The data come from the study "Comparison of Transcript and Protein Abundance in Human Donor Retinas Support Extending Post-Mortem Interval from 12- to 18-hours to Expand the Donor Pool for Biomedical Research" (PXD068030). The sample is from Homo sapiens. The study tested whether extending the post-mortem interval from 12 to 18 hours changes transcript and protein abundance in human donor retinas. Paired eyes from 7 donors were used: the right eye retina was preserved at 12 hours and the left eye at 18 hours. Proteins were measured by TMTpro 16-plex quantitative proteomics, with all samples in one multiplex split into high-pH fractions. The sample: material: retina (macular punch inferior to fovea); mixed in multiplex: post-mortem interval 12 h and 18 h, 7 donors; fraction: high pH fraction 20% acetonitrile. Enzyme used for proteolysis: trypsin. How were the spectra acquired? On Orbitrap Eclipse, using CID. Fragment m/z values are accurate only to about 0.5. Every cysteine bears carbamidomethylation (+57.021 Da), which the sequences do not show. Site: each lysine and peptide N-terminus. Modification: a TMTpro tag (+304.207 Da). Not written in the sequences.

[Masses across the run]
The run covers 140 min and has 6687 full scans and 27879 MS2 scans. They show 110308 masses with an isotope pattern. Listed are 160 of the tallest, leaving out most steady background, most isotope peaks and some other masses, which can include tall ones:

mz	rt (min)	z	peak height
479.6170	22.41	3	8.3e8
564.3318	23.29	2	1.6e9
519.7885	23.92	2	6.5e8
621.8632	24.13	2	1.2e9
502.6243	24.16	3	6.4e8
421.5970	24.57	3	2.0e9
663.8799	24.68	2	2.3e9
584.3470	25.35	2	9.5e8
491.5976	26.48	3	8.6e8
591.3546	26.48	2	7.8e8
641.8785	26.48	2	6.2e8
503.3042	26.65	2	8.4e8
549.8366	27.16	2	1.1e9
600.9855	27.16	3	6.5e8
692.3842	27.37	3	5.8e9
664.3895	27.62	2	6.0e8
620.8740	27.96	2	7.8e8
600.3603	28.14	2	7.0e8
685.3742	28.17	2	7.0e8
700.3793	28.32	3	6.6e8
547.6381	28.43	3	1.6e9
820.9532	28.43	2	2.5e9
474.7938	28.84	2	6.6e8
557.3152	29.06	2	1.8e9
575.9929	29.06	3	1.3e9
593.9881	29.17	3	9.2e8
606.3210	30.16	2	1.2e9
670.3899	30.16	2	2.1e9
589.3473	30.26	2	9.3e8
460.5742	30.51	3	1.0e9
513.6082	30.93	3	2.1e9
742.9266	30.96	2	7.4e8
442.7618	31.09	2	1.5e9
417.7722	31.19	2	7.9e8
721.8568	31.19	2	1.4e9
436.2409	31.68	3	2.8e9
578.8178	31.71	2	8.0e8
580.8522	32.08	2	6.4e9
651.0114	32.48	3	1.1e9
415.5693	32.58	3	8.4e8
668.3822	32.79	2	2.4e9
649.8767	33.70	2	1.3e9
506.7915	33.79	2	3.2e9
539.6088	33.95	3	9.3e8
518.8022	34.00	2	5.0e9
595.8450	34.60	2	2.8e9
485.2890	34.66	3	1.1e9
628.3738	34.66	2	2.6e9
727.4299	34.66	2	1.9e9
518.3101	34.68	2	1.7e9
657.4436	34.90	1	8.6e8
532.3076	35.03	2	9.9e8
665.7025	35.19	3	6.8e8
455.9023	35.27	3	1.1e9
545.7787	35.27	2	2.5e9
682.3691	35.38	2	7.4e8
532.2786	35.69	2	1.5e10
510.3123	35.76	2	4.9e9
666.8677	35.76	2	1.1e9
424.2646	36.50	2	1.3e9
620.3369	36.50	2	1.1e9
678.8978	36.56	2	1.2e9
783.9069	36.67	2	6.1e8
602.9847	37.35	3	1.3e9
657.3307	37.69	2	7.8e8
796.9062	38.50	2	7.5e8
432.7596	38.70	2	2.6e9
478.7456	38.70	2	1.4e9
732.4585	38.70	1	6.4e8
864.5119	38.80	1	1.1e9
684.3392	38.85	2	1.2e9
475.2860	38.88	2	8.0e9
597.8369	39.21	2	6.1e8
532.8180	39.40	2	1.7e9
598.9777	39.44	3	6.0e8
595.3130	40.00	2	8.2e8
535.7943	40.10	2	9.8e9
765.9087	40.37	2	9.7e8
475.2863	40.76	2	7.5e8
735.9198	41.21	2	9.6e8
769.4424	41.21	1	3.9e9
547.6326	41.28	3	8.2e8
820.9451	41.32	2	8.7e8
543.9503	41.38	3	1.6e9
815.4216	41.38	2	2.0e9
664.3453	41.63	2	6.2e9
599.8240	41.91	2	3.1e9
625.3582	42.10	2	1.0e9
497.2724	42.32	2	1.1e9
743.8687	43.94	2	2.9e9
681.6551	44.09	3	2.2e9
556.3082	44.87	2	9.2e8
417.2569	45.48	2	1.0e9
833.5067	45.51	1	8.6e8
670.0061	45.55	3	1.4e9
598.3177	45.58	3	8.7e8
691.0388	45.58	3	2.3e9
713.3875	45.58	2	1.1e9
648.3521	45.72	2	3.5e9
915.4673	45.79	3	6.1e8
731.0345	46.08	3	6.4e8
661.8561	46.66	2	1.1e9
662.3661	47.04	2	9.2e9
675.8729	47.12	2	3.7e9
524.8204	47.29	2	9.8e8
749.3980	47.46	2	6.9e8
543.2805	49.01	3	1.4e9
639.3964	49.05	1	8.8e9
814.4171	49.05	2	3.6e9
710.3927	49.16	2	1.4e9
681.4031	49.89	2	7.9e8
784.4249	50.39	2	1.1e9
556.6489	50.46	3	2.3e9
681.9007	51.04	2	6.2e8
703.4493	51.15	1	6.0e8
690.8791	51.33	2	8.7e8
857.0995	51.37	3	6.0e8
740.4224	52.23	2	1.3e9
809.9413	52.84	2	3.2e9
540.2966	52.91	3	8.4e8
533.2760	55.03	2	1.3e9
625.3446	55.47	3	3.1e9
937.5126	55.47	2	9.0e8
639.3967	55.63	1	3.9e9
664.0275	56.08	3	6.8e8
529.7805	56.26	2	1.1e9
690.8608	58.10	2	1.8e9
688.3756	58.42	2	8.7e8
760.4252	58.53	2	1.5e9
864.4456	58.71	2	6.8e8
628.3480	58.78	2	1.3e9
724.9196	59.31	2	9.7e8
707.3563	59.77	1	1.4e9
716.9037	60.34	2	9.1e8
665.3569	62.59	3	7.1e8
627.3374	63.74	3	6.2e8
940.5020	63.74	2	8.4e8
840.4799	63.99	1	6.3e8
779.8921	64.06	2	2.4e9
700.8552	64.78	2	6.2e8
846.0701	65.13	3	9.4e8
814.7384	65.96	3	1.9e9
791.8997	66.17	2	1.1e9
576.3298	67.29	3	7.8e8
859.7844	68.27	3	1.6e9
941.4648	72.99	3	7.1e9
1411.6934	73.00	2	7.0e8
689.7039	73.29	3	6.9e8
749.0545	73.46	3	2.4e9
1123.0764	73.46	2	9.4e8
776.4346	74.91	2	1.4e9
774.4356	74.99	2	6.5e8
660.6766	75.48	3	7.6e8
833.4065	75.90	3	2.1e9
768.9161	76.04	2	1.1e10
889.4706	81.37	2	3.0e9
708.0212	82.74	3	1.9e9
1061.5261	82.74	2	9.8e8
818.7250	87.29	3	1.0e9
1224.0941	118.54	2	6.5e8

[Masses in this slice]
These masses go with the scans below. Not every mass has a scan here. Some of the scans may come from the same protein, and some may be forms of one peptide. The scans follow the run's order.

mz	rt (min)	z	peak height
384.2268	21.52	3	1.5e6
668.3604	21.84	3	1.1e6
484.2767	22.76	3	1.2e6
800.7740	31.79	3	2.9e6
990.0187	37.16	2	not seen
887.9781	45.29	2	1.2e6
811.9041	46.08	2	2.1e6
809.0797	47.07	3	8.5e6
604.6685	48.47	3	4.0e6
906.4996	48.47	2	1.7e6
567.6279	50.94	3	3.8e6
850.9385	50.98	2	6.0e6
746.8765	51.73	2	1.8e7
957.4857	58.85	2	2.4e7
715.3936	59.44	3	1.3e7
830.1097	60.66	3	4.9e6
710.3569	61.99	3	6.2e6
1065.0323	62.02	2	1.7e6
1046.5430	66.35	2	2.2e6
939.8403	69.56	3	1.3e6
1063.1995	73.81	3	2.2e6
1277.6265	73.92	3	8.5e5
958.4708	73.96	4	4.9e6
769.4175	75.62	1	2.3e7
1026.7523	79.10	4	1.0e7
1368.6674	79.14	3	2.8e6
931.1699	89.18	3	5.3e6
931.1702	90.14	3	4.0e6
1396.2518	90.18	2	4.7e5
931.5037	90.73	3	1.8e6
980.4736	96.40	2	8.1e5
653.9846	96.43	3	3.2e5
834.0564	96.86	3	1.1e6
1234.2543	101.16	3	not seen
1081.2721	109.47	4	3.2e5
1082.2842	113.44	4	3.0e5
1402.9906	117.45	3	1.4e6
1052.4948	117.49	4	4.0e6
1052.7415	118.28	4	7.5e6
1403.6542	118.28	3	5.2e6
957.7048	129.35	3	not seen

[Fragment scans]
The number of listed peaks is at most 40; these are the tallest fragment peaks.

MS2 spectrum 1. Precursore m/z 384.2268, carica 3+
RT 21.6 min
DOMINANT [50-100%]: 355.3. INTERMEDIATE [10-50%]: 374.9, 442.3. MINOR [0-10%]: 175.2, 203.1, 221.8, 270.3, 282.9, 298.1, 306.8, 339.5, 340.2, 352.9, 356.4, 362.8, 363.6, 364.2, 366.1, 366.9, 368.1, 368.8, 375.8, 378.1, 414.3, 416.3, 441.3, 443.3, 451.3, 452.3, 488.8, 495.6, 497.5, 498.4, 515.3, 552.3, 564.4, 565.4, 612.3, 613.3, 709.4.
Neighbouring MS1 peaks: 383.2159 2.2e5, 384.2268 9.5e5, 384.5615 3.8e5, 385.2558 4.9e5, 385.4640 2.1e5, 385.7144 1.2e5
First choice: HPPVSPGR [high]
Fragment assignments: 355.3 is y7 2+; 442.3 is b1; 612.3 is y6; 306.8 is y6 2+; 443.3 is b1 iso1; 414.3 is a1; 416.3 is y4; 613.3 is y6 iso1

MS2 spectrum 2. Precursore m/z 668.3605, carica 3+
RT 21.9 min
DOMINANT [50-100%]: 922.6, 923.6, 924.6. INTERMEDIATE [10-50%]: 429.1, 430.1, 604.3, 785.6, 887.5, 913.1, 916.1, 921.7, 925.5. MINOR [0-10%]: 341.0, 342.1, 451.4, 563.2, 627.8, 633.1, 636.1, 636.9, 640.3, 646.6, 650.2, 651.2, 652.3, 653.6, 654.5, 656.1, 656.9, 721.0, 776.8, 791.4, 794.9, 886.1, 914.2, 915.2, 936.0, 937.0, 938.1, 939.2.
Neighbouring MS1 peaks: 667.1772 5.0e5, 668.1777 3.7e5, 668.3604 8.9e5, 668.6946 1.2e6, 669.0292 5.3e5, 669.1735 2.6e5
First choice: EESTSSGNVSNRK [high]
Fragment assignments: 785.6 is y12 2+; 650.2 is b3; 721.0 is y11 2+; 563.2 is b2; 791.4 is y4-NH3; 451.4 is y1

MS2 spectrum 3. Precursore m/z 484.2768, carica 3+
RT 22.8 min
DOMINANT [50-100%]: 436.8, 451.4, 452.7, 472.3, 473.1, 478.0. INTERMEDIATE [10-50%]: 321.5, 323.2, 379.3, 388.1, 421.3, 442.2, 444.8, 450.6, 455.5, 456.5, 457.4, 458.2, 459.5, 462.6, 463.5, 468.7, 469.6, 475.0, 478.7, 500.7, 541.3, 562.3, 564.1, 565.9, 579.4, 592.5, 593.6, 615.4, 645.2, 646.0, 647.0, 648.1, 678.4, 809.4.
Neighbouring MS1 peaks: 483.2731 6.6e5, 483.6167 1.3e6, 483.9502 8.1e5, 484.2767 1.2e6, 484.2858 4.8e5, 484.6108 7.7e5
First choice: HVTDDQK [very high]
Fragment assignments: 436.8 is b5 2+; 451.4 is y1; 442.2 is b1; 500.7 is b6 2+; 579.4 is y2; 541.3 is b2; 562.3 is y2-NH3; 379.3 is b4 2+; 809.4 is y4

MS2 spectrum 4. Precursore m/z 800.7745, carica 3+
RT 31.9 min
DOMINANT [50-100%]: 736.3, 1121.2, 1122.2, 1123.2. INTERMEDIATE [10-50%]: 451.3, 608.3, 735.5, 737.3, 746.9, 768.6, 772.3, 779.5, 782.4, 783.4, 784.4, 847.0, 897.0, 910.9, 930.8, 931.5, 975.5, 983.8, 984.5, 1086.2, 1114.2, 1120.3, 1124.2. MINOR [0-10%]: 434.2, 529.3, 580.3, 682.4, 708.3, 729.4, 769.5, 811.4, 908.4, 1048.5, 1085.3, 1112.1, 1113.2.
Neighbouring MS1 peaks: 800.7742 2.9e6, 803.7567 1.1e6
First choice: ESSPPEKEEAQEK [very high]
Fragment assignments: 897.0 is y10 2+; 784.4 is b5-H2O; 746.9 is b8 2+; 779.5 is y4; 608.3 is b3; 931.5 is b6; 910.9 is b11 2+; 451.3 is y1; 735.5 is y7 2+; 847.0 is b10 2+; 984.5 is y12 2+; 580.3 is y2; 682.4 is b7 2+; 708.3 is y3; 908.4 is y5; 811.4 is b9 2+

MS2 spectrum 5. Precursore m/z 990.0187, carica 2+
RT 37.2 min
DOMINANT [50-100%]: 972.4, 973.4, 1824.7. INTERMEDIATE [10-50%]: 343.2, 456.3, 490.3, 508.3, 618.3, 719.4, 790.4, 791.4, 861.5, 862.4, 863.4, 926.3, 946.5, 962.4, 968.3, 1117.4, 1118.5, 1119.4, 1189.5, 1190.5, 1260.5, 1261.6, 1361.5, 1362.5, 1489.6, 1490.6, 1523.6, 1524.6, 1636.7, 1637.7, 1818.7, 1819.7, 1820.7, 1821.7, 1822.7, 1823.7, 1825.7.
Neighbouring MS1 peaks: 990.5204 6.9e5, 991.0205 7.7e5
First choice: GQGATAAQQGGYEIPAR [very high]
Fragment assignments: 972.4 is b8-NH3 or y9-H2O; 862.4 is y8; 1637.7 is b14 iso1; 1636.7 is b14; 456.3 is y4; 861.5 is b7; 1118.5 is y10; 790.4 is b6; 863.4 is y8 iso1; 1523.6 is b13; 1189.5 is y11; 618.3 is b4; 719.4 is b5; 1489.6 is y15; 1119.4 is y10 iso1; 1117.4 is b9; 343.2 is y3; 1260.5 is y12; 490.3 is b2; 1361.5 is y13; 791.4 is b6 iso1

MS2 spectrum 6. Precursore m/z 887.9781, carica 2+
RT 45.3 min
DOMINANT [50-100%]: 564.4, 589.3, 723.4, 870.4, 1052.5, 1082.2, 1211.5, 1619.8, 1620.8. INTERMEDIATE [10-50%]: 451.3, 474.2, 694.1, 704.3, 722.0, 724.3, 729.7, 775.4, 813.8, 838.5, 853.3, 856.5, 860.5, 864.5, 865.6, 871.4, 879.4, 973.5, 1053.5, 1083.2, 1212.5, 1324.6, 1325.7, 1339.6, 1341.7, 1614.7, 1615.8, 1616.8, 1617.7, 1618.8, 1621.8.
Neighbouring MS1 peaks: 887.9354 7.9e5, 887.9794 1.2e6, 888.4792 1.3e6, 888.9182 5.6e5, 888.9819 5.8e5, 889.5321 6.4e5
First choice: ESNFEGQDIK [high]
Fragment assignments: 564.4 is y2; 1211.5 is b8; 1212.5 is b8 iso1; 864.5 is y5; 451.3 is y1; 1324.6 is b9; 1341.7 is y9; 1325.7 is b9 iso1; 865.6 is y5 iso1

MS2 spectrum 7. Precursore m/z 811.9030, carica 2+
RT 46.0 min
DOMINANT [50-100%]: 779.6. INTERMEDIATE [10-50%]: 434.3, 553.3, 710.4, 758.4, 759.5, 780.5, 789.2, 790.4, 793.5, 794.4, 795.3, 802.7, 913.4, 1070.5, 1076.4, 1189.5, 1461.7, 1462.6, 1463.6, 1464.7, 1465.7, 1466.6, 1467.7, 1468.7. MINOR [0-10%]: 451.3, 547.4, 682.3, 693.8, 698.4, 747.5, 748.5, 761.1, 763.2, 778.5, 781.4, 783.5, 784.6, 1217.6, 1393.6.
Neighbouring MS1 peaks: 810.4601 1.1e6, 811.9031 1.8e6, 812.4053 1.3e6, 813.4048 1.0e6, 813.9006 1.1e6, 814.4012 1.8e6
First choice: ELYSSGEFSSGR [very high]
Fragment assignments: 553.3 is y5; 1070.5 is b7; 1189.5 is y11; 1076.4 is y10; 434.3 is b1; 802.7 is precursor-H2O 2+; 913.4 is y9; 710.4 is b3; 547.4 is b2; 1217.6 is b8; 682.3 is y6

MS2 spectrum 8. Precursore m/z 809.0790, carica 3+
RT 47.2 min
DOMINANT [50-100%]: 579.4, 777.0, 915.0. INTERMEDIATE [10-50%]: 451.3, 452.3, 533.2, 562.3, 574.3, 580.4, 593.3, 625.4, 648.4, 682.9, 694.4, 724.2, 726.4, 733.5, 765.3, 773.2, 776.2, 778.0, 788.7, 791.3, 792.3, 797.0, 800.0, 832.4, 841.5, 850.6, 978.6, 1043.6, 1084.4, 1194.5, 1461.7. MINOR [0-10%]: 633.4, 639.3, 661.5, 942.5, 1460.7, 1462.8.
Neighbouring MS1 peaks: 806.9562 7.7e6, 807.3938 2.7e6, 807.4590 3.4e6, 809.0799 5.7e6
First choice: GATVTEDSETSTESFQK [very high]
Fragment assignments: 915.0 is b15-H2O 2+; 579.4 is y2; 451.3 is y1; 733.5 is b12-H2O 2+; 648.4 is b10 2+; 682.9 is b11-H2O 2+; 726.4 is y3; 841.5 is b14-H2O 2+; 850.6 is b14 2+; 724.2 is y10 2+; 1043.6 is y6; 533.2 is b8 2+; 562.3 is y2-NH3; 580.4 is y2 iso1; 978.6 is b7; 1194.5 is b9; 452.3 is y1 iso1; 633.4 is b4; 942.5 is y5; 639.3 is b10-H2O 2+

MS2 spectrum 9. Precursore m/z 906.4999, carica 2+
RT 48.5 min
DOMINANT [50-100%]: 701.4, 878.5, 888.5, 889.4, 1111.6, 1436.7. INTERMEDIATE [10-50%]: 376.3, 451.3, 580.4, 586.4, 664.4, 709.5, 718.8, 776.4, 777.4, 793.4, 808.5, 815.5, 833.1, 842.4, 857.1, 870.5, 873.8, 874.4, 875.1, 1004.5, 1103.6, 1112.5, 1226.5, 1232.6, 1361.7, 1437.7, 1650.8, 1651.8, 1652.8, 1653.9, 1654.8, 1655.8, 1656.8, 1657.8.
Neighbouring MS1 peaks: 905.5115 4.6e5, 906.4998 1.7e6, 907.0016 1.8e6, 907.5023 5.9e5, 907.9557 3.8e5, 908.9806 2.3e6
First choice: APIDTSDVEEK [very high]
Fragment assignments: 1436.7 is y10; 889.4 is b6; 1111.6 is y7; 701.4 is b4; 376.3 is b1; 808.5 is y4; 1004.5 is b7; 1437.7 is y10 iso1; 451.3 is y1; 709.5 is y3; 1226.5 is y8; 1232.6 is b9; 1361.7 is b10; 1103.6 is b8; 580.4 is y2; 718.8 is y10 2+; 1112.5 is y7 iso1; 586.4 is b3

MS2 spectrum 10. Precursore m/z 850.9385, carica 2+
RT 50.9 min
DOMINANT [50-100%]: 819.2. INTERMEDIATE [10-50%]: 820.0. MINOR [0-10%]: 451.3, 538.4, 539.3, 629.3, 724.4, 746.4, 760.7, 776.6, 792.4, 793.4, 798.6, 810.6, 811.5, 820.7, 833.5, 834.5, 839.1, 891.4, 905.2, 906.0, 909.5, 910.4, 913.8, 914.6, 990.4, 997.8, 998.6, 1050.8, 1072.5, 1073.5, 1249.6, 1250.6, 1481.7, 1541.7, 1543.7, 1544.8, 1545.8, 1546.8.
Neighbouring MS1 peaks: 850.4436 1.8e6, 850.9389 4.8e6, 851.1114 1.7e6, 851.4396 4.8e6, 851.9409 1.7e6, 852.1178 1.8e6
First choice: M[+15.9949]CVVVYPEVER [high]
Fragment assignments: 810.6 is b4; 629.3 is y5; 909.5 is b5; 910.4 is b5 iso1

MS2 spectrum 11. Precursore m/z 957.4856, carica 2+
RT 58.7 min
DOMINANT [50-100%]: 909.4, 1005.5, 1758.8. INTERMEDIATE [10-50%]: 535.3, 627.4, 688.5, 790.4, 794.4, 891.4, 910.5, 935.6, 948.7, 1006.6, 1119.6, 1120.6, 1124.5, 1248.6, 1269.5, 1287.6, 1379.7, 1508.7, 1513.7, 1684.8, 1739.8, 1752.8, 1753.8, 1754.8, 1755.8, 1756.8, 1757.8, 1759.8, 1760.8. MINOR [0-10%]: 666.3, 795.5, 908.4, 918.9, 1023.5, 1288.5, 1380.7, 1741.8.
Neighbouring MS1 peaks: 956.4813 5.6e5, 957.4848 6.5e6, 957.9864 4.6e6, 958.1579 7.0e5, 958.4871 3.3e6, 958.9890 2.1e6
First choice: TEMQDNTYPEILR [very high]
Fragment assignments: 1005.5 is y8; 909.4 is b5; 627.4 is y5; 1287.6 is b8; 1379.7 is y11; 1120.6 is y9; 1006.6 is y8 iso1; 1508.7 is y12; 1269.5 is b8-H2O; 891.4 is b5-H2O or y7; 1124.5 is b7; 1248.6 is y10; 794.4 is b4; 910.5 is b5 iso1; 790.4 is y6; 1739.8 is b12; 535.3 is b2; 948.7 is precursor-H2O 2+; 1513.7 is b10; 1023.5 is b6; 666.3 is b3; 1288.5 is b8 iso1; 795.5 is b4 iso1; 1380.7 is y11 iso1

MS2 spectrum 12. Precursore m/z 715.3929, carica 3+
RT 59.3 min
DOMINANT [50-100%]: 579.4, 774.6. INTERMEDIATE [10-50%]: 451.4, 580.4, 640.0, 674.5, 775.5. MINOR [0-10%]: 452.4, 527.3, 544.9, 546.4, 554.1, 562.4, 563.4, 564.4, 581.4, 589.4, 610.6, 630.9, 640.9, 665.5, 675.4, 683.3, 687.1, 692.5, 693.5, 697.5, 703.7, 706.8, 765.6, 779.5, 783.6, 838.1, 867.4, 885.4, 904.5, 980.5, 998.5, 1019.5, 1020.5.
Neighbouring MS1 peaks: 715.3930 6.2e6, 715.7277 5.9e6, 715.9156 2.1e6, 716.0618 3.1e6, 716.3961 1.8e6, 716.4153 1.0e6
First choice: ELDEDISATSSIQK [high]
Fragment assignments: 774.6 is b12-H2O 2+; 579.4 is y2; 640.0 is b9 2+; 580.4 is y2 iso1; 674.5 is y3-H2O or b10-H2O 2+; 451.4 is y1; 692.5 is y3; 683.3 is b10 2+; 1019.5 is b6; 562.4 is y2-NH3; 589.4 is b8 2+; 779.5 is y4; 452.4 is y1 iso1; 1020.5 is b6 iso1; 693.5 is y3 iso1

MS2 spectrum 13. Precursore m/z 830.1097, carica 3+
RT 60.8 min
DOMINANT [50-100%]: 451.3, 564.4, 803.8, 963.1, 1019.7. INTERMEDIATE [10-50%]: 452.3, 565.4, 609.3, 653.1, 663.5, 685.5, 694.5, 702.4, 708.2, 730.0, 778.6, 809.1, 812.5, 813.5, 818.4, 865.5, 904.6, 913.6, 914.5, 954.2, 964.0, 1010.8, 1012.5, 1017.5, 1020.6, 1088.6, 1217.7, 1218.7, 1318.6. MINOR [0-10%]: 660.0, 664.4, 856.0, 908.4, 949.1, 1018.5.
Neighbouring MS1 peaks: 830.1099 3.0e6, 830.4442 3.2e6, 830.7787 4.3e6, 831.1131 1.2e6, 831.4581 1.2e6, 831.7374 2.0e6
First choice: ALGEDQVAETSAM[+15.9949]SDVLK [very high]
Fragment assignments: 963.1 is b16 2+; 564.4 is y2; 1019.7 is b17 2+; 451.3 is y1; 913.6 is b15 2+; 812.5 is b13 2+; 730.0 is b12-H2O 2+; 1217.7 is b9; 1017.5 is b7; 954.2 is b16-H2O 2+; 565.4 is y2 iso1; 1088.6 is b8; 904.6 is b15-H2O 2+; 663.5 is y3; 694.5 is b11-H2O 2+; 609.3 is b9 2+; 865.5 is y5; 1318.6 is b10; 1012.5 is y6; 1218.7 is b9 iso1; 452.3 is y1 iso1; 778.6 is y4; 660.0 is b10 2+; 856.0 is b14 2+; 1018.5 is b7 iso1

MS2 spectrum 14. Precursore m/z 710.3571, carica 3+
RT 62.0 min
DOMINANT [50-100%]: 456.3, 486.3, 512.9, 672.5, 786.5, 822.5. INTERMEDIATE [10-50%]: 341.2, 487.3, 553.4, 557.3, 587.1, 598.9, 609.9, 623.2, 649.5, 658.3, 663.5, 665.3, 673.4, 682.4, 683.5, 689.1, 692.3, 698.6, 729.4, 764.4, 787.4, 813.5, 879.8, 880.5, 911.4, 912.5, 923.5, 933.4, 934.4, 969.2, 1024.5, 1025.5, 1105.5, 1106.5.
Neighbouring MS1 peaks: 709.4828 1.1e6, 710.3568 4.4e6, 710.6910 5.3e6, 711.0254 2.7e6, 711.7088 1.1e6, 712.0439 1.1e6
First choice: ASSDVM[+15.9949]LN[+0.9840]GFGGDAPTLR [high]
Fragment assignments: 672.5 is y6 or b10 2+; 786.5 is y8; 822.5 is b14 2+; 486.3 is y4; 512.9 is b7 2+; 456.3 is b6 2+; 598.9 is b9 2+; 787.4 is y8 iso1; 911.4 is b6; 609.9 is y12 2+; 764.4 is b5; 933.4 is y9; 813.5 is b14-H2O 2+; 1105.5 is y11; 683.5 is y13 2+; 729.4 is y7; 553.4 is y11 2+; 1024.5 is b7; 663.5 is b10-H2O 2+; 912.5 is b6 iso1; 557.3 is y5; 969.2 is b17-H2O 2+; 1106.5 is y11 iso1; 665.3 is b4; 934.4 is y9 iso1; 1025.5 is b7 iso1; 487.3 is y4 iso1

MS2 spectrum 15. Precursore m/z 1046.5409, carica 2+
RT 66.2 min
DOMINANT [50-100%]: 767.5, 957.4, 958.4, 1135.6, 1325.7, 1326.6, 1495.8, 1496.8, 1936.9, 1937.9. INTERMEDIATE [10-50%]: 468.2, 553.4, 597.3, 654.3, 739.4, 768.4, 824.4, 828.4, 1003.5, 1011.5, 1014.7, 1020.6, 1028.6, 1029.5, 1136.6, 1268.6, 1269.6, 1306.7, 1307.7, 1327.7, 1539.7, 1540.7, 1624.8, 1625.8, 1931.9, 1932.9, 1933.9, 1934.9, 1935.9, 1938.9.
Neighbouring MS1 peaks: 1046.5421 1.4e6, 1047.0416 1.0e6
First choice: YEGIGPVDESGMPIAPR [very high]
Fragment assignments: 957.4 is y9; 1325.7 is y13; 1135.6 is b8; 767.5 is b4; 1326.6 is y13 iso1; 958.4 is y9 iso1; 1496.8 is y15 iso1; 1495.8 is y15; 1268.6 is y12; 654.3 is b3; 1136.6 is b8 iso1; 597.3 is b2; 768.4 is b4 iso1; 828.4 is y8; 553.4 is y5; 1269.6 is y12 iso1; 739.4 is a4 or y15-H2O 2+; 1539.7 is b12; 824.4 is b5; 1020.6 is b7; 1540.7 is b12 iso1; 468.2 is b1; 1624.8 is y16; 1003.5 is b7-NH3

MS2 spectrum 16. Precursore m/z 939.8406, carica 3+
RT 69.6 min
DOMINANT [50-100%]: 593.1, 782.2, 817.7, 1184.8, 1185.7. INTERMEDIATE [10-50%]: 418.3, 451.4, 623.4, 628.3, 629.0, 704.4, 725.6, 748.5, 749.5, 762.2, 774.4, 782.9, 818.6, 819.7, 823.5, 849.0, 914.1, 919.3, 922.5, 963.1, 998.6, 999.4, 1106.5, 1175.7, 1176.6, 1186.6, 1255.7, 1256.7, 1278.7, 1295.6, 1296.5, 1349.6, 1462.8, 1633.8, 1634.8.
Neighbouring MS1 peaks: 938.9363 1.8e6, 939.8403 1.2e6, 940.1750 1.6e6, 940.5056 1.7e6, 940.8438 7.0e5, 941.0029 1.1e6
First choice: GSSEESLGEDPGLAPEPLPTVK [high]
Fragment assignments: 817.7 is b14 2+; 1184.8 is y8; 593.1 is y8 2+; 1185.7 is y8 iso1; 782.2 is b13 2+; 748.5 is y4; 762.2 is y12 2+; 704.4 is y11-H2O 2+; 451.4 is y1; 628.3 is y9 2+; 1633.8 is b14; 749.5 is y4 iso1; 1295.6 is b10; 725.6 is b12 2+; 1255.7 is y9

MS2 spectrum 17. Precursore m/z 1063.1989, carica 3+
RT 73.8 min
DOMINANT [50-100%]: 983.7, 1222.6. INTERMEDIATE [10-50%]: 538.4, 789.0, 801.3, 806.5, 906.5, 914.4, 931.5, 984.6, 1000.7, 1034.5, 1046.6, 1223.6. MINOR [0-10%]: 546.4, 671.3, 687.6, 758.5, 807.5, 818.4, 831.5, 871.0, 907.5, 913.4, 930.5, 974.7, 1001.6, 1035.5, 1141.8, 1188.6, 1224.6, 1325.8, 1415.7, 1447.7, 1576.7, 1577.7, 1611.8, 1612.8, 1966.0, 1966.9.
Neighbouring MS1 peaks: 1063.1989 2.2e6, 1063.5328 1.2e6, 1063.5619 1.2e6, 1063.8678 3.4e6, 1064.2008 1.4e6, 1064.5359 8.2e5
First choice: EEIMVQGMPQEPVNIEEGDGYSK [very high]
Fragment assignments: 983.7 is y15 2+; 1222.6 is b8; 1223.6 is b8 iso1; 1000.7 is b15 2+; 806.5 is y12 2+; 789.0 is b11 2+; 1034.5 is b6; 538.4 is y2; 906.5 is b5; 974.7 is y15-H2O 2+; 1141.8 is y18 2+; 546.4 is b7 2+; 1188.6 is y8; 1576.7 is b11; 930.5 is y6; 871.0 is y13 2+; 1611.8 is y12; 1577.7 is b11 iso1; 758.5 is y4; 913.4 is y6-NH3; 1035.5 is b6 iso1; 1612.8 is y12 iso1; 1966.9 is y15 iso1; 1415.7 is y10; 1325.8 is b21 2+; 1966.0 is y15; 907.5 is b5 iso1; 1447.7 is b10

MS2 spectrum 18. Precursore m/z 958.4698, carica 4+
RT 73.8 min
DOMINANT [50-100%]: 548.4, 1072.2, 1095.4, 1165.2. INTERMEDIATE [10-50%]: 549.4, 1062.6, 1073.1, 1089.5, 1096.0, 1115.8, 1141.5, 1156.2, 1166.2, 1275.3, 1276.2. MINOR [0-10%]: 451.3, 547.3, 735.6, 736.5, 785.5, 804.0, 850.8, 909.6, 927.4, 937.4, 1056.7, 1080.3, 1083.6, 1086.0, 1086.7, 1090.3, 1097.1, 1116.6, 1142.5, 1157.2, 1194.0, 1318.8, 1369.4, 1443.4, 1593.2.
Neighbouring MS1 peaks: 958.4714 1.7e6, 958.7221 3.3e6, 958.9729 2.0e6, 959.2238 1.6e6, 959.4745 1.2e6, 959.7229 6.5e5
First choice: ESETCDHPPIVSEEDISVGYSTFQDGVPK [high]
Fragment assignments: 548.4 is y2; 1072.2 is b16 2+; 1165.2 is b18 2+; 1275.3 is b20 2+; 549.4 is y2 iso1; 1115.8 is b17 2+; 1156.2 is b18-H2O 2+; 785.5 is b11 2+; 1318.8 is b21 2+; 1369.4 is b22 2+; 451.3 is y1

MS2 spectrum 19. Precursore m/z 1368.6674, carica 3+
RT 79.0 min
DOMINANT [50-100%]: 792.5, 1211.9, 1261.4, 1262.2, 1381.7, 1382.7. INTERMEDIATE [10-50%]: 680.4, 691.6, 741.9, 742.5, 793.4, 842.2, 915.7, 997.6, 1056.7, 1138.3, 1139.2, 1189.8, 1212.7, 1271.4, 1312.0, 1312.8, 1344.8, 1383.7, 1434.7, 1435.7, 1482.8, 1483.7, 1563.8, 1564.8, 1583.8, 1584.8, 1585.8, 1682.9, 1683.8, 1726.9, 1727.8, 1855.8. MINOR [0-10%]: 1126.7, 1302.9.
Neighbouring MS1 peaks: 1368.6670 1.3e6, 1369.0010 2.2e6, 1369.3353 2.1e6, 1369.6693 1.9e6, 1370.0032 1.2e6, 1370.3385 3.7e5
First choice: MQDLPEESSLEYQQEYFVTTPGTETSETQK [high]
Fragment assignments: 1261.4 is b18 2+; 1381.7 is y10; 1382.7 is y10 iso1; 792.5 is b4 or y12 2+; 1211.9 is b17 2+; 691.6 is y10 2+; 1583.8 is y12; 1584.8 is y12 iso1; 1482.8 is y11; 1138.3 is b16 2+; 1483.7 is y11 iso1; 1056.7 is b15 2+; 1312.0 is b19 2+; 997.6 is y6; 1564.8 is b11 iso1; 1563.8 is b11; 1435.7 is y22 2+; 741.9 is y11 2+; 1434.7 is b10; 1271.4 is y19 2+; 680.4 is y3; 915.7 is y14 2+; 1727.8 is b12 iso1; 1189.8 is y18 2+; 1726.9 is b12; 1682.9 is y13; 842.2 is y13 2+; 1683.8 is y13 iso1; 1126.7 is y7; 1302.9 is b19-H2O 2+

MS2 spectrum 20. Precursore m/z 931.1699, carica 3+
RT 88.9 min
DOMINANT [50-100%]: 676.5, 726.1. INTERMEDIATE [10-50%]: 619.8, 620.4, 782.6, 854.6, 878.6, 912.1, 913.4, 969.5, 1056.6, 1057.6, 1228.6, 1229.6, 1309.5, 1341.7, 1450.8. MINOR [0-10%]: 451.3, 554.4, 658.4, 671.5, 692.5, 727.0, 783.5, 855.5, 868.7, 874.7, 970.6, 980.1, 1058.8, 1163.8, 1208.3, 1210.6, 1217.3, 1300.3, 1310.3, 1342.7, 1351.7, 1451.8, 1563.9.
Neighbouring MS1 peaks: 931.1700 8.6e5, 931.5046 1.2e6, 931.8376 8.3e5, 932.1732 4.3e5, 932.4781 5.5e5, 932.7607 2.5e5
First choice: TLSSSDTELLVLN[+0.9840]GSDPVAEVAIR [low]
Fragment assignments: 726.1 is b11 2+; 676.5 is b10 2+; 782.6 is b12 2+; 1228.6 is y12; 1056.6 is y10; 1309.5 is b23 2+; 1229.6 is y12 iso1; 1450.8 is b11; 854.6 is y8; 969.5 is y9; 1057.6 is y10 iso1; 1341.7 is y13; 912.1 is b15 2+; 658.4 is y6; 1451.8 is b11 iso1; 671.5 is y13 2+; 1351.7 is b10; 868.7 is b14 2+; 1217.3 is b21 2+; 970.6 is y9 iso1; 1563.9 is b12; 1208.3 is b21-H2O 2+; 1300.3 is b23-H2O 2+; 855.5 is y8 iso1; 1342.7 is y13 iso1

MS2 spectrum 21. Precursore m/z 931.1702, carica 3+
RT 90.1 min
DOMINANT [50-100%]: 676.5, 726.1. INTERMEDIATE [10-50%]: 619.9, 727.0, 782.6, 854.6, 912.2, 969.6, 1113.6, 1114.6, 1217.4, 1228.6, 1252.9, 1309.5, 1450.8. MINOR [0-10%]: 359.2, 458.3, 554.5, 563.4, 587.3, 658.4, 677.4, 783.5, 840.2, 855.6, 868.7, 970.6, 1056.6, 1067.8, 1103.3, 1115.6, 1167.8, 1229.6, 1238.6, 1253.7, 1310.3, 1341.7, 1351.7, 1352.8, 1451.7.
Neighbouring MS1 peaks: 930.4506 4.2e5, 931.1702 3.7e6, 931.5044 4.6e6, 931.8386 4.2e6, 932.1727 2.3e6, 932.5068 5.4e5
First choice: TLSSSDTELLVLN[+0.9840]GSDPVAEVAIR [very high]
Fragment assignments: 726.1 is b11 2+; 676.5 is b10 2+; 782.6 is b12 2+; 1113.6 is y11; 1309.5 is b23 2+; 969.6 is y9; 854.6 is y8; 619.9 is b9 2+; 1114.6 is y11 iso1; 912.2 is b15 2+; 1252.9 is b22 2+; 1217.4 is b21 2+; 1228.6 is y12; 1450.8 is b11; 970.6 is y9 iso1; 1351.7 is b10; 868.7 is b14 2+; 1229.6 is y12 iso1; 855.6 is y8 iso1; 1056.6 is y10; 1167.8 is b20 2+; 1238.6 is b9; 1451.7 is b11 iso1; 658.4 is y6; 587.3 is y5; 1341.7 is y13; 1352.8 is b10 iso1; 1067.8 is b18 2+; 359.2 is y3; 563.4 is b8 2+; 840.2 is b13 2+; 458.3 is y4; 1103.3 is b19 2+

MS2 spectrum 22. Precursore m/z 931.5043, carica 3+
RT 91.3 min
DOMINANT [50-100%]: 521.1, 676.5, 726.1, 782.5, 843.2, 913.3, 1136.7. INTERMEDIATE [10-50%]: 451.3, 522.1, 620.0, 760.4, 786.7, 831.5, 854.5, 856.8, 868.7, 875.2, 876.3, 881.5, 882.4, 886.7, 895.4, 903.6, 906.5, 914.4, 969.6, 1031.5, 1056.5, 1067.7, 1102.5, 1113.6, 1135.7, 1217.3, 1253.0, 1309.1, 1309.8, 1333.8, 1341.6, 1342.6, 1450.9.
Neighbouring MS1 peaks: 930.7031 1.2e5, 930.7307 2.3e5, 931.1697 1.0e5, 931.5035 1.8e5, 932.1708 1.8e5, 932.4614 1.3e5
First choice: TLSSSDTELLVLN[+0.9840]GSDPVAEVAIR as its M+1 isotope [high]
Fragment assignments: 782.5 is b12 2+; 1253.0 is b22 2+; 868.7 is b14 2+; 854.5 is y8; 1113.6 is y11; 1067.7 is b18 2+; 1056.5 is y10; 1341.6 is y13; 969.6 is y9; 1309.1 is b23 2+; 1217.3 is b21 2+; 895.4 is b6; 1450.9 is b11; 1342.6 is y13 iso1

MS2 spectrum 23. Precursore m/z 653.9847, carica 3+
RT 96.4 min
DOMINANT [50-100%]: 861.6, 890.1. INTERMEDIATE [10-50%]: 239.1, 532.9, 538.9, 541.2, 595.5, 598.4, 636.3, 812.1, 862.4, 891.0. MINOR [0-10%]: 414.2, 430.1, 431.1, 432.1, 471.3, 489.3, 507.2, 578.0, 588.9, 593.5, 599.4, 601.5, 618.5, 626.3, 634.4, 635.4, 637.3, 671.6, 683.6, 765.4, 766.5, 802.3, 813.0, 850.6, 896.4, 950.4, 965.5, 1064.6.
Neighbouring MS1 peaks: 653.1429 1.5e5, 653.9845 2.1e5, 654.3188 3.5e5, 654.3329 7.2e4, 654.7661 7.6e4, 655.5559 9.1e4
First choice: VADEMDVMLGQEVGY [high]
Fragment assignments: 861.6 is b13 2+; 890.1 is b14 2+; 532.9 is b7 2+; 812.1 is b12 2+; 598.4 is b8 2+; 595.5 is y5; 239.1 is y2; 1064.6 is b7; 683.6 is b10 2+; 896.4 is y8; 850.6 is b5; 634.4 is y6-H2O; 765.4 is y7; 965.5 is b6

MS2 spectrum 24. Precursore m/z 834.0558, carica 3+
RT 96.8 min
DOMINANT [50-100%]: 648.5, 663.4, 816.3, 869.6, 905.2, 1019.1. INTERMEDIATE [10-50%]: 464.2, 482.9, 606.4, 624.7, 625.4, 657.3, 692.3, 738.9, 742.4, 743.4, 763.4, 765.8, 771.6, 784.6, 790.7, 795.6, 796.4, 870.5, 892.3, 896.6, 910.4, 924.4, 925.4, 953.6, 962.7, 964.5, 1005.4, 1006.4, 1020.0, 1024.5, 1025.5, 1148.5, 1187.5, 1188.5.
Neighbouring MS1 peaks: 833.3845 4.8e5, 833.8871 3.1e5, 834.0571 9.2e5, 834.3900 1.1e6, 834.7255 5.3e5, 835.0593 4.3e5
First choice: ETASGDVDSFYNFADIQM[+15.9949]GI [high]
Fragment assignments: 869.6 is b13 2+; 1019.1 is b16 2+; 905.2 is b14 2+; 648.5 is b10-H2O 2+; 962.7 is b15 2+; 763.4 is y7; 464.2 is y4; 738.9 is b11 2+; 692.3 is y6; 1024.5 is y9; 657.3 is b10 2+; 964.5 is b7; 1187.5 is y10; 953.6 is b15-H2O 2+; 1025.5 is y9 iso1; 606.4 is b3; 1188.5 is y10 iso1; 1148.5 is b9-H2O; 910.4 is y8

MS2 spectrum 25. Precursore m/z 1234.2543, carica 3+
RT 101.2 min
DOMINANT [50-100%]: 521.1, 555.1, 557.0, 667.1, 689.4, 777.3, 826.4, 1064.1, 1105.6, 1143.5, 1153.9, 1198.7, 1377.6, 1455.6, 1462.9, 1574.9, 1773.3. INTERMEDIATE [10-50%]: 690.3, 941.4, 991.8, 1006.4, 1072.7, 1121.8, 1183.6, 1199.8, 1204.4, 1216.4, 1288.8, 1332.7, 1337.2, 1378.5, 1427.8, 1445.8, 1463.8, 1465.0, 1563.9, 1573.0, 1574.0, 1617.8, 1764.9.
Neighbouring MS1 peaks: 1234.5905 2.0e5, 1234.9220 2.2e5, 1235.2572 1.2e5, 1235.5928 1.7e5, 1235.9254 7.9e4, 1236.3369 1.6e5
First choice: EEVDTGAVNLIESGACGAFVHGLEDEMYEVR [high]
Fragment assignments: 1377.6 is y11; 1105.6 is b8; 826.4 is y6; 1462.9 is y27 2+; 1064.1 is y19 2+; 1574.9 is b12; 777.3 is b4; 689.4 is y11 2+; 941.4 is y7; 1378.5 is y11 iso1; 1183.6 is y9; 1332.7 is b10; 991.8 is y17 2+; 1445.8 is b11; 1006.4 is b7

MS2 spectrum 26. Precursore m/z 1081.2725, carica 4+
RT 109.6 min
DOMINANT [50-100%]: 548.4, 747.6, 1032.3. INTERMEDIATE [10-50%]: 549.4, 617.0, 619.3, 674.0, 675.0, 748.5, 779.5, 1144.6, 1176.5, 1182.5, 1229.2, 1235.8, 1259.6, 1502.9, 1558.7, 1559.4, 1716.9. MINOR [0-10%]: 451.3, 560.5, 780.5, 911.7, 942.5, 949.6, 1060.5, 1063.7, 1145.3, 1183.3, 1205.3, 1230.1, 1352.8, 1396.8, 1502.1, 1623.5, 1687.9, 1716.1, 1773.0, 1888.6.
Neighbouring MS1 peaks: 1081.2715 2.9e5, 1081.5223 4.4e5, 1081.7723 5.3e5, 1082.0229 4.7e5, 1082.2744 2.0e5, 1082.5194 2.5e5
First choice: DRVDEEALNFPYEDDFDNDVDALLEEGLCAPK [high]
Fragment assignments: 1032.3 is y16 2+; 747.6 is b10 2+; 548.4 is y2; 674.0 is b9 2+; 549.4 is y2 iso1; 617.0 is b8 2+; 779.5 is y4; 619.3 is y3; 1558.7 is b24 2+; 1502.1 is b23 2+; 1716.1 is b27 2+; 560.5 is b7 2+; 949.6 is y6; 780.5 is y4 iso1; 1060.5 is y7-H2O; 451.3 is y1

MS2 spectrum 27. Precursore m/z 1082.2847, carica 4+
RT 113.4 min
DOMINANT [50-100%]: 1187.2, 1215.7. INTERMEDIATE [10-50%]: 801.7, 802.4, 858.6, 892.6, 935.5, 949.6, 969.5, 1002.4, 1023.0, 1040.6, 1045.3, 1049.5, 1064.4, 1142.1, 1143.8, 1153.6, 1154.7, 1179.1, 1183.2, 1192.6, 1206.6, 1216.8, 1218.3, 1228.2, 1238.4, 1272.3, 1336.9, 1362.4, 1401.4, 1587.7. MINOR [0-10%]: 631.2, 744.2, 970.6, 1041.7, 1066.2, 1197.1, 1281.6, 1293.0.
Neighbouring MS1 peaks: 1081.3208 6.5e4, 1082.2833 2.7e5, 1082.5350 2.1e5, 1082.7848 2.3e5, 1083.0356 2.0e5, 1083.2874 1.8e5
First choice: TGDDYIAIGADEEELGSQIEEAIYQEIRN[+0.9840]TDMK [low]; else TGDDYIAIGADEEELGSQIEEAIYQ[+0.9840]EIRNTDMK [very low]; else TGDDYIAIGADEEELGSQ[+0.9840]IEEAIYQEIRNTDMK [very low]
These differ only in where the modification sits.
Fragment assignments for the first candidate: 1215.7 is y18 2+; 1187.2 is y17 2+; 1153.6 is b8; 969.5 is b6; 1040.6 is b7; 1272.3 is y19 2+; 1336.9 is y20 2+; 1154.7 is b8 iso1; 1143.8 is y16 2+; 1587.7 is y25 2+; 858.6 is y11 2+; 1023.0 is y14 2+; 1401.4 is y21 2+; 892.6 is b14 2+; 1192.6 is b9-H2O; 1041.7 is b7 iso1; 1281.6 is b10; 970.6 is b6 iso1; 1197.1 is b20-H2O 2+

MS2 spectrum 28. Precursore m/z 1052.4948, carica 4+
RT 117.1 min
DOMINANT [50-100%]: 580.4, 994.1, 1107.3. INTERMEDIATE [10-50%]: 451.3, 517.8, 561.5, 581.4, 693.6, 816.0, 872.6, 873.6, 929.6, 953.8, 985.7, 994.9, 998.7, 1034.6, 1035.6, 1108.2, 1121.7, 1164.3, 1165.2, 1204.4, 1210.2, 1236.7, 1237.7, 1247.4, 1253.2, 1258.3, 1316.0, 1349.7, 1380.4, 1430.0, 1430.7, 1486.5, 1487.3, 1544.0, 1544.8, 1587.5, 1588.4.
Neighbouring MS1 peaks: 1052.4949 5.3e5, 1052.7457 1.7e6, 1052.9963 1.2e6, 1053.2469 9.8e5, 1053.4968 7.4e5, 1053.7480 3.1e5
First choice: EHFCDYTEDELNEILNGMDEVLDSPEDLEK [very high]
Fragment assignments: 994.1 is b13 2+; 1107.3 is b15 2+; 580.4 is y2; 872.6 is b11 2+; 1164.3 is b16 2+; 1430.0 is b21 2+; 1587.5 is b24 2+; 451.3 is y1; 1486.5 is b22 2+; 929.6 is b12 2+; 1544.0 is b23 2+; 816.0 is b10 2+; 1034.6 is y6; 1258.3 is b18 2+; 517.8 is y6 2+; 1380.4 is b20 2+; 1121.7 is y7; 1236.7 is y8; 1237.7 is y8 iso1; 1316.0 is b19 2+; 693.6 is y3; 1035.6 is y6 iso1; 581.4 is y2 iso1; 561.5 is y7 2+; 1349.7 is y9

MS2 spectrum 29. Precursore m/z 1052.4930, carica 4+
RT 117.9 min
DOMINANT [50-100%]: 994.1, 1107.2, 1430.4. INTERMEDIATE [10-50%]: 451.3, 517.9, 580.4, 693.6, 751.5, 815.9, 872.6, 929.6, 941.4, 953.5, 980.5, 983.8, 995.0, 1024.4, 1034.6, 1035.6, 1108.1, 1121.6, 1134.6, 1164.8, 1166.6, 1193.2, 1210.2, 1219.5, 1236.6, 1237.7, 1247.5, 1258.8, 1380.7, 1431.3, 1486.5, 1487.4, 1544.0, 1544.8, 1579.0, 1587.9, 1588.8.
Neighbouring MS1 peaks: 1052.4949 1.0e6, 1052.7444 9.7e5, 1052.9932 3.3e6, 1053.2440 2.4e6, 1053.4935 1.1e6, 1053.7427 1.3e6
The same precursor as scan 28. Shared peaks include that scan's b23 2+, y1, y2, y3, y6, y6 2+, y7 and y8.
First choice: EHFCDYTEDELNEILNGMDEVLDSPEDLEK [high]
Fragment assignments: 994.1 is b13 2+; 1107.2 is b15 2+; 872.6 is b11 2+; 580.4 is y2; 451.3 is y1; 1034.6 is y6; 929.6 is b12 2+; 1121.6 is y7; 815.9 is b10 2+; 1236.6 is y8; 517.9 is y6 2+; 1544.0 is b23 2+; 1486.5 is b22 2+; 1219.5 is y8-NH3; 1166.6 is y18-H2O 2+; 751.5 is b9 2+; 1035.6 is y6 iso1; 1237.7 is y8 iso1; 693.6 is y3

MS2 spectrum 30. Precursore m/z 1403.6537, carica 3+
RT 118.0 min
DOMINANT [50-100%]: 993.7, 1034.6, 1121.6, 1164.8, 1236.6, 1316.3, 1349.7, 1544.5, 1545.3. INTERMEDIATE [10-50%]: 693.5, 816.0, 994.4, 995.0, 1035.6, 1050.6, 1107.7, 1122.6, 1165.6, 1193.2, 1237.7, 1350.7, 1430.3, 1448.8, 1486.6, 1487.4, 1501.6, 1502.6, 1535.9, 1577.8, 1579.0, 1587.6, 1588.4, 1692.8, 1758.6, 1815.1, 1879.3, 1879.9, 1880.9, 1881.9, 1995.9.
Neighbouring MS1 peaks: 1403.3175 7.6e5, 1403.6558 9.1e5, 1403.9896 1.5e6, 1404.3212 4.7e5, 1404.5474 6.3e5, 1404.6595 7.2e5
First choice: EHFCDYTEDELNEILN[+0.9840]GMDEVLDSPEDLEK as its M+1 isotope [low]; else EHFCDYTEDELN[+0.9840]EILNGMDEVLDSPEDLEK as its M+1 isotope [low]
Fragment assignments for the first candidate: 1544.5 is b23 2+; 1121.6 is y7; 1164.8 is b16 2+; 1034.6 is y6; 1349.7 is y9; 1236.6 is y8; 1316.3 is b19 2+; 1430.3 is b21 2+; 1050.6 is b14 2+; 1880.9 is y14; 1350.7 is y9 iso1; 994.4 is b13 2+; 1587.6 is b24 2+; 1122.6 is y7 iso1; 1881.9 is y14 iso1; 1758.6 is b27 2+; 1035.6 is y6 iso1; 1577.8 is y11; 1237.7 is y8 iso1; 1193.2 is b17 2+; 1501.6 is b9; 1815.1 is b28 2+; 1692.8 is y12; 1448.8 is y10; 1486.6 is b22 2+; 1995.9 is y15; 816.0 is b10 2+; 693.5 is y3; 1879.3 is b29 2+; 1502.6 is b9 iso1

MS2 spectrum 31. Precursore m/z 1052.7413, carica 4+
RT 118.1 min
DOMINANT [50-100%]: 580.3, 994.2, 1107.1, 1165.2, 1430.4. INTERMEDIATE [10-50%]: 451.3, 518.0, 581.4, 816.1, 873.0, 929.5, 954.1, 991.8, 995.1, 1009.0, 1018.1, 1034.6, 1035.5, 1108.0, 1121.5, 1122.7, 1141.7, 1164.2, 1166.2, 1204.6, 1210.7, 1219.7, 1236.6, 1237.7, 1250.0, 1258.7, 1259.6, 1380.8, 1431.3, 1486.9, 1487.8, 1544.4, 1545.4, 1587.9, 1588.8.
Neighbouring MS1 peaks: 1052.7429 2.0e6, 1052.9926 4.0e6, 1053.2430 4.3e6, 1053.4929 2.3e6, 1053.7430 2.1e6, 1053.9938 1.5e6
Relative to scan 28, the neutral mass is about 0.99 Da heavier. Recurring here: scan 28's b23 2+, b24 2+, y1, y2, y6, y6 2+, y7 and y8.
First choice: EHFCDYTEDELNEILN[+0.9840]GMDEVLDSPEDLEK [moderate]
Fragment assignments: 994.2 is b13 2+; 1107.1 is b15 2+; 1430.4 is b21 2+; 580.3 is y2; 1587.9 is b24 2+; 1034.6 is y6; 451.3 is y1; 1544.4 is b23 2+; 1121.5 is y7; 1380.8 is b20 2+; 816.1 is b10 2+; 1258.7 is b18 2+; 1486.9 is b22 2+; 518.0 is y6 2+; 1236.6 is y8; 929.5 is b12 2+; 1122.7 is y7 iso1; 1237.7 is y8 iso1; 1035.5 is y6 iso1; 1250.0 is b18-NH3 2+ or b18-H2O 2+; 581.4 is y2 iso1

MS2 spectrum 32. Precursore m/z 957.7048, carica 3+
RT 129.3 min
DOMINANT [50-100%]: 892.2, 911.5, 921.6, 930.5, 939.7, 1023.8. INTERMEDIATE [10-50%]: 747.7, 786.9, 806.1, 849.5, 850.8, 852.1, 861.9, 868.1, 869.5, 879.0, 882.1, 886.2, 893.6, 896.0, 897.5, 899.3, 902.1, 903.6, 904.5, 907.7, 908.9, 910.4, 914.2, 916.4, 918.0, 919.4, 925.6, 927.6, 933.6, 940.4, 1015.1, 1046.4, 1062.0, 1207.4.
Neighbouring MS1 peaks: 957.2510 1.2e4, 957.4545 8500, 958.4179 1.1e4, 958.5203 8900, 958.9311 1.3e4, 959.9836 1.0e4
First choice: not identified

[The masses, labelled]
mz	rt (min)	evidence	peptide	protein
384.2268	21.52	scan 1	HPPVSPGR	ANK2
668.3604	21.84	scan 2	EESTSSGNVSNRK	TCEA1
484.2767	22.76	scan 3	HVTDDQK	CAP2
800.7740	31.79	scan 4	ESSPPEKEEAQEK	DNAJC16
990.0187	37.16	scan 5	GQGATAAQQGGYEIPAR	KLC4
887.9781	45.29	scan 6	ESNFEGQDIK	ANK2
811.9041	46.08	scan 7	ELYSSGEFSSGR	INTS4
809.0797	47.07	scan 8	GATVTEDSETSTESFQK	ANK2
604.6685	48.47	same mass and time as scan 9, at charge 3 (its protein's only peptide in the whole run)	APIDTSDVEEK	EXOSC9 (rests on one peptide)
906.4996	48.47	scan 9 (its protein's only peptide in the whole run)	APIDTSDVEEK	EXOSC9 (rests on one peptide)
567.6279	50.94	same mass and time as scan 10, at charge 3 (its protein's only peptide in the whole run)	M[+15.9949]CVVVYPEVER	SLC7A8 (rests on one peptide)
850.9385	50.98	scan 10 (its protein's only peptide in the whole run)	M[+15.9949]CVVVYPEVER	SLC7A8 (rests on one peptide)
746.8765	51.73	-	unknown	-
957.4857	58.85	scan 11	TEMQDNTYPEILR	DHX15
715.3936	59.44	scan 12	ELDEDISATSSIQK	ANK2
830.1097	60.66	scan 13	ALGEDQVAETSAM[+15.9949]SDVLK	C2CD2
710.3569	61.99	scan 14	ASSDVM[+15.9949]LN[+0.9840]GFGGDAPTLR	ANK2
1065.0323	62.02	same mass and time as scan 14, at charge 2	ASSDVM[+15.9949]LN[+0.9840]GFGGDAPTLR	ANK2
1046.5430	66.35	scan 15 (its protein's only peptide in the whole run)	YEGIGPVDESGMPIAPR	SORBS3 (rests on one peptide)
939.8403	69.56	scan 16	GSSEESLGEDPGLAPEPLPTVK	ANK2
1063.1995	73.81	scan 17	EEIMVQGMPQEPVNIEEGDGYSK	ANK2
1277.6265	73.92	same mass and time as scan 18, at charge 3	ESETCDHPPIVSEEDISVGYSTFQDGVPK	ANK2
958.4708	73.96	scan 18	ESETCDHPPIVSEEDISVGYSTFQDGVPK	ANK2
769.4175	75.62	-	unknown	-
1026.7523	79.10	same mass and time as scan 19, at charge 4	MQDLPEESSLEYQQEYFVTTPGTETSETQK	ANK2
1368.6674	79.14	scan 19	MQDLPEESSLEYQQEYFVTTPGTETSETQK	ANK2
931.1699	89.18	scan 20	TLSSSDTELLVLN[+0.9840]GSDPVAEVAIR (only a guess)	C2CD2, if the peptide is right
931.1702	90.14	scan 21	TLSSSDTELLVLN[+0.9840]GSDPVAEVAIR	C2CD2
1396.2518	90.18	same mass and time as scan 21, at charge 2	TLSSSDTELLVLN[+0.9840]GSDPVAEVAIR	C2CD2
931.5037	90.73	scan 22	TLSSSDTELLVLN[+0.9840]GSDPVAEVAIR as its M+1 isotope	C2CD2
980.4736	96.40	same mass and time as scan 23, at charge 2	VADEMDVMLGQEVGY	DHX15
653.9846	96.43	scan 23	VADEMDVMLGQEVGY	DHX15
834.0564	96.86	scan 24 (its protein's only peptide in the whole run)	ETASGDVDSFYNFADIQM[+15.9949]GI	RP2 (rests on one peptide)
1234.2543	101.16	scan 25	EEVDTGAVNLIESGACGAFVHGLEDEMYEVR	INTS4
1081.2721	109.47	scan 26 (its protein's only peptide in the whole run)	DRVDEEALNFPYEDDFDNDVDALLEEGLCAPK	DGCR8 (rests on one peptide)
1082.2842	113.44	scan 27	TGDDYIAIGADEEELGSQIEEAIYQEIRN[+0.9840]TDMK (uncertain)	TCEA1, if the peptide is right
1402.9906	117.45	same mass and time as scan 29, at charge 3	EHFCDYTEDELNEILNGMDEVLDSPEDLEK	ANK2
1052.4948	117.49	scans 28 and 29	EHFCDYTEDELNEILNGMDEVLDSPEDLEK	ANK2
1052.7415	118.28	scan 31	EHFCDYTEDELNEILN[+0.9840]GMDEVLDSPEDLEK (uncertain)	ANK2, if the peptide is right
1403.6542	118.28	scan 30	EHFCDYTEDELNEILN[+0.9840]GMDEVLDSPEDLEK as its M+1 isotope (uncertain)	ANK2
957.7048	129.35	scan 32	unknown	-

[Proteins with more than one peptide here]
- Scans 1, 6, 8, 12, 14, 16, 17, 18, 19, 28, 29 and 30: 10 peptides of Ankyrin-2 (ANK2, Q01484). These scans cover residues 1107-1136, 1242-1259, 1731-1752, 1925-1932, 2293-2309, 2860-2873, 2985-2994, 3702-3730, 3757-3786 and 3916-3938 of its 3957 residues. Scan 31 may belong here too.
- Scans 7 and 25: 2 peptides of Integrator complex subunit 4 (INTS4, Q96HW7). These scans cover residues 341-352 and 361-391 of its 963 residues.
- Scans 11 and 23: 2 peptides of ATP-dependent RNA helicase DHX15 (DHX15, O43143). These scans cover residues 205-219 and 492-504 of its 795 residues.
- Scans 13, 21 and 22: 2 peptides of C2 domain-containing protein 2 (C2CD2, Q9Y426). These scans cover residues 196-213 and 471-494 of its 696 residues. Scan 20 may belong here too.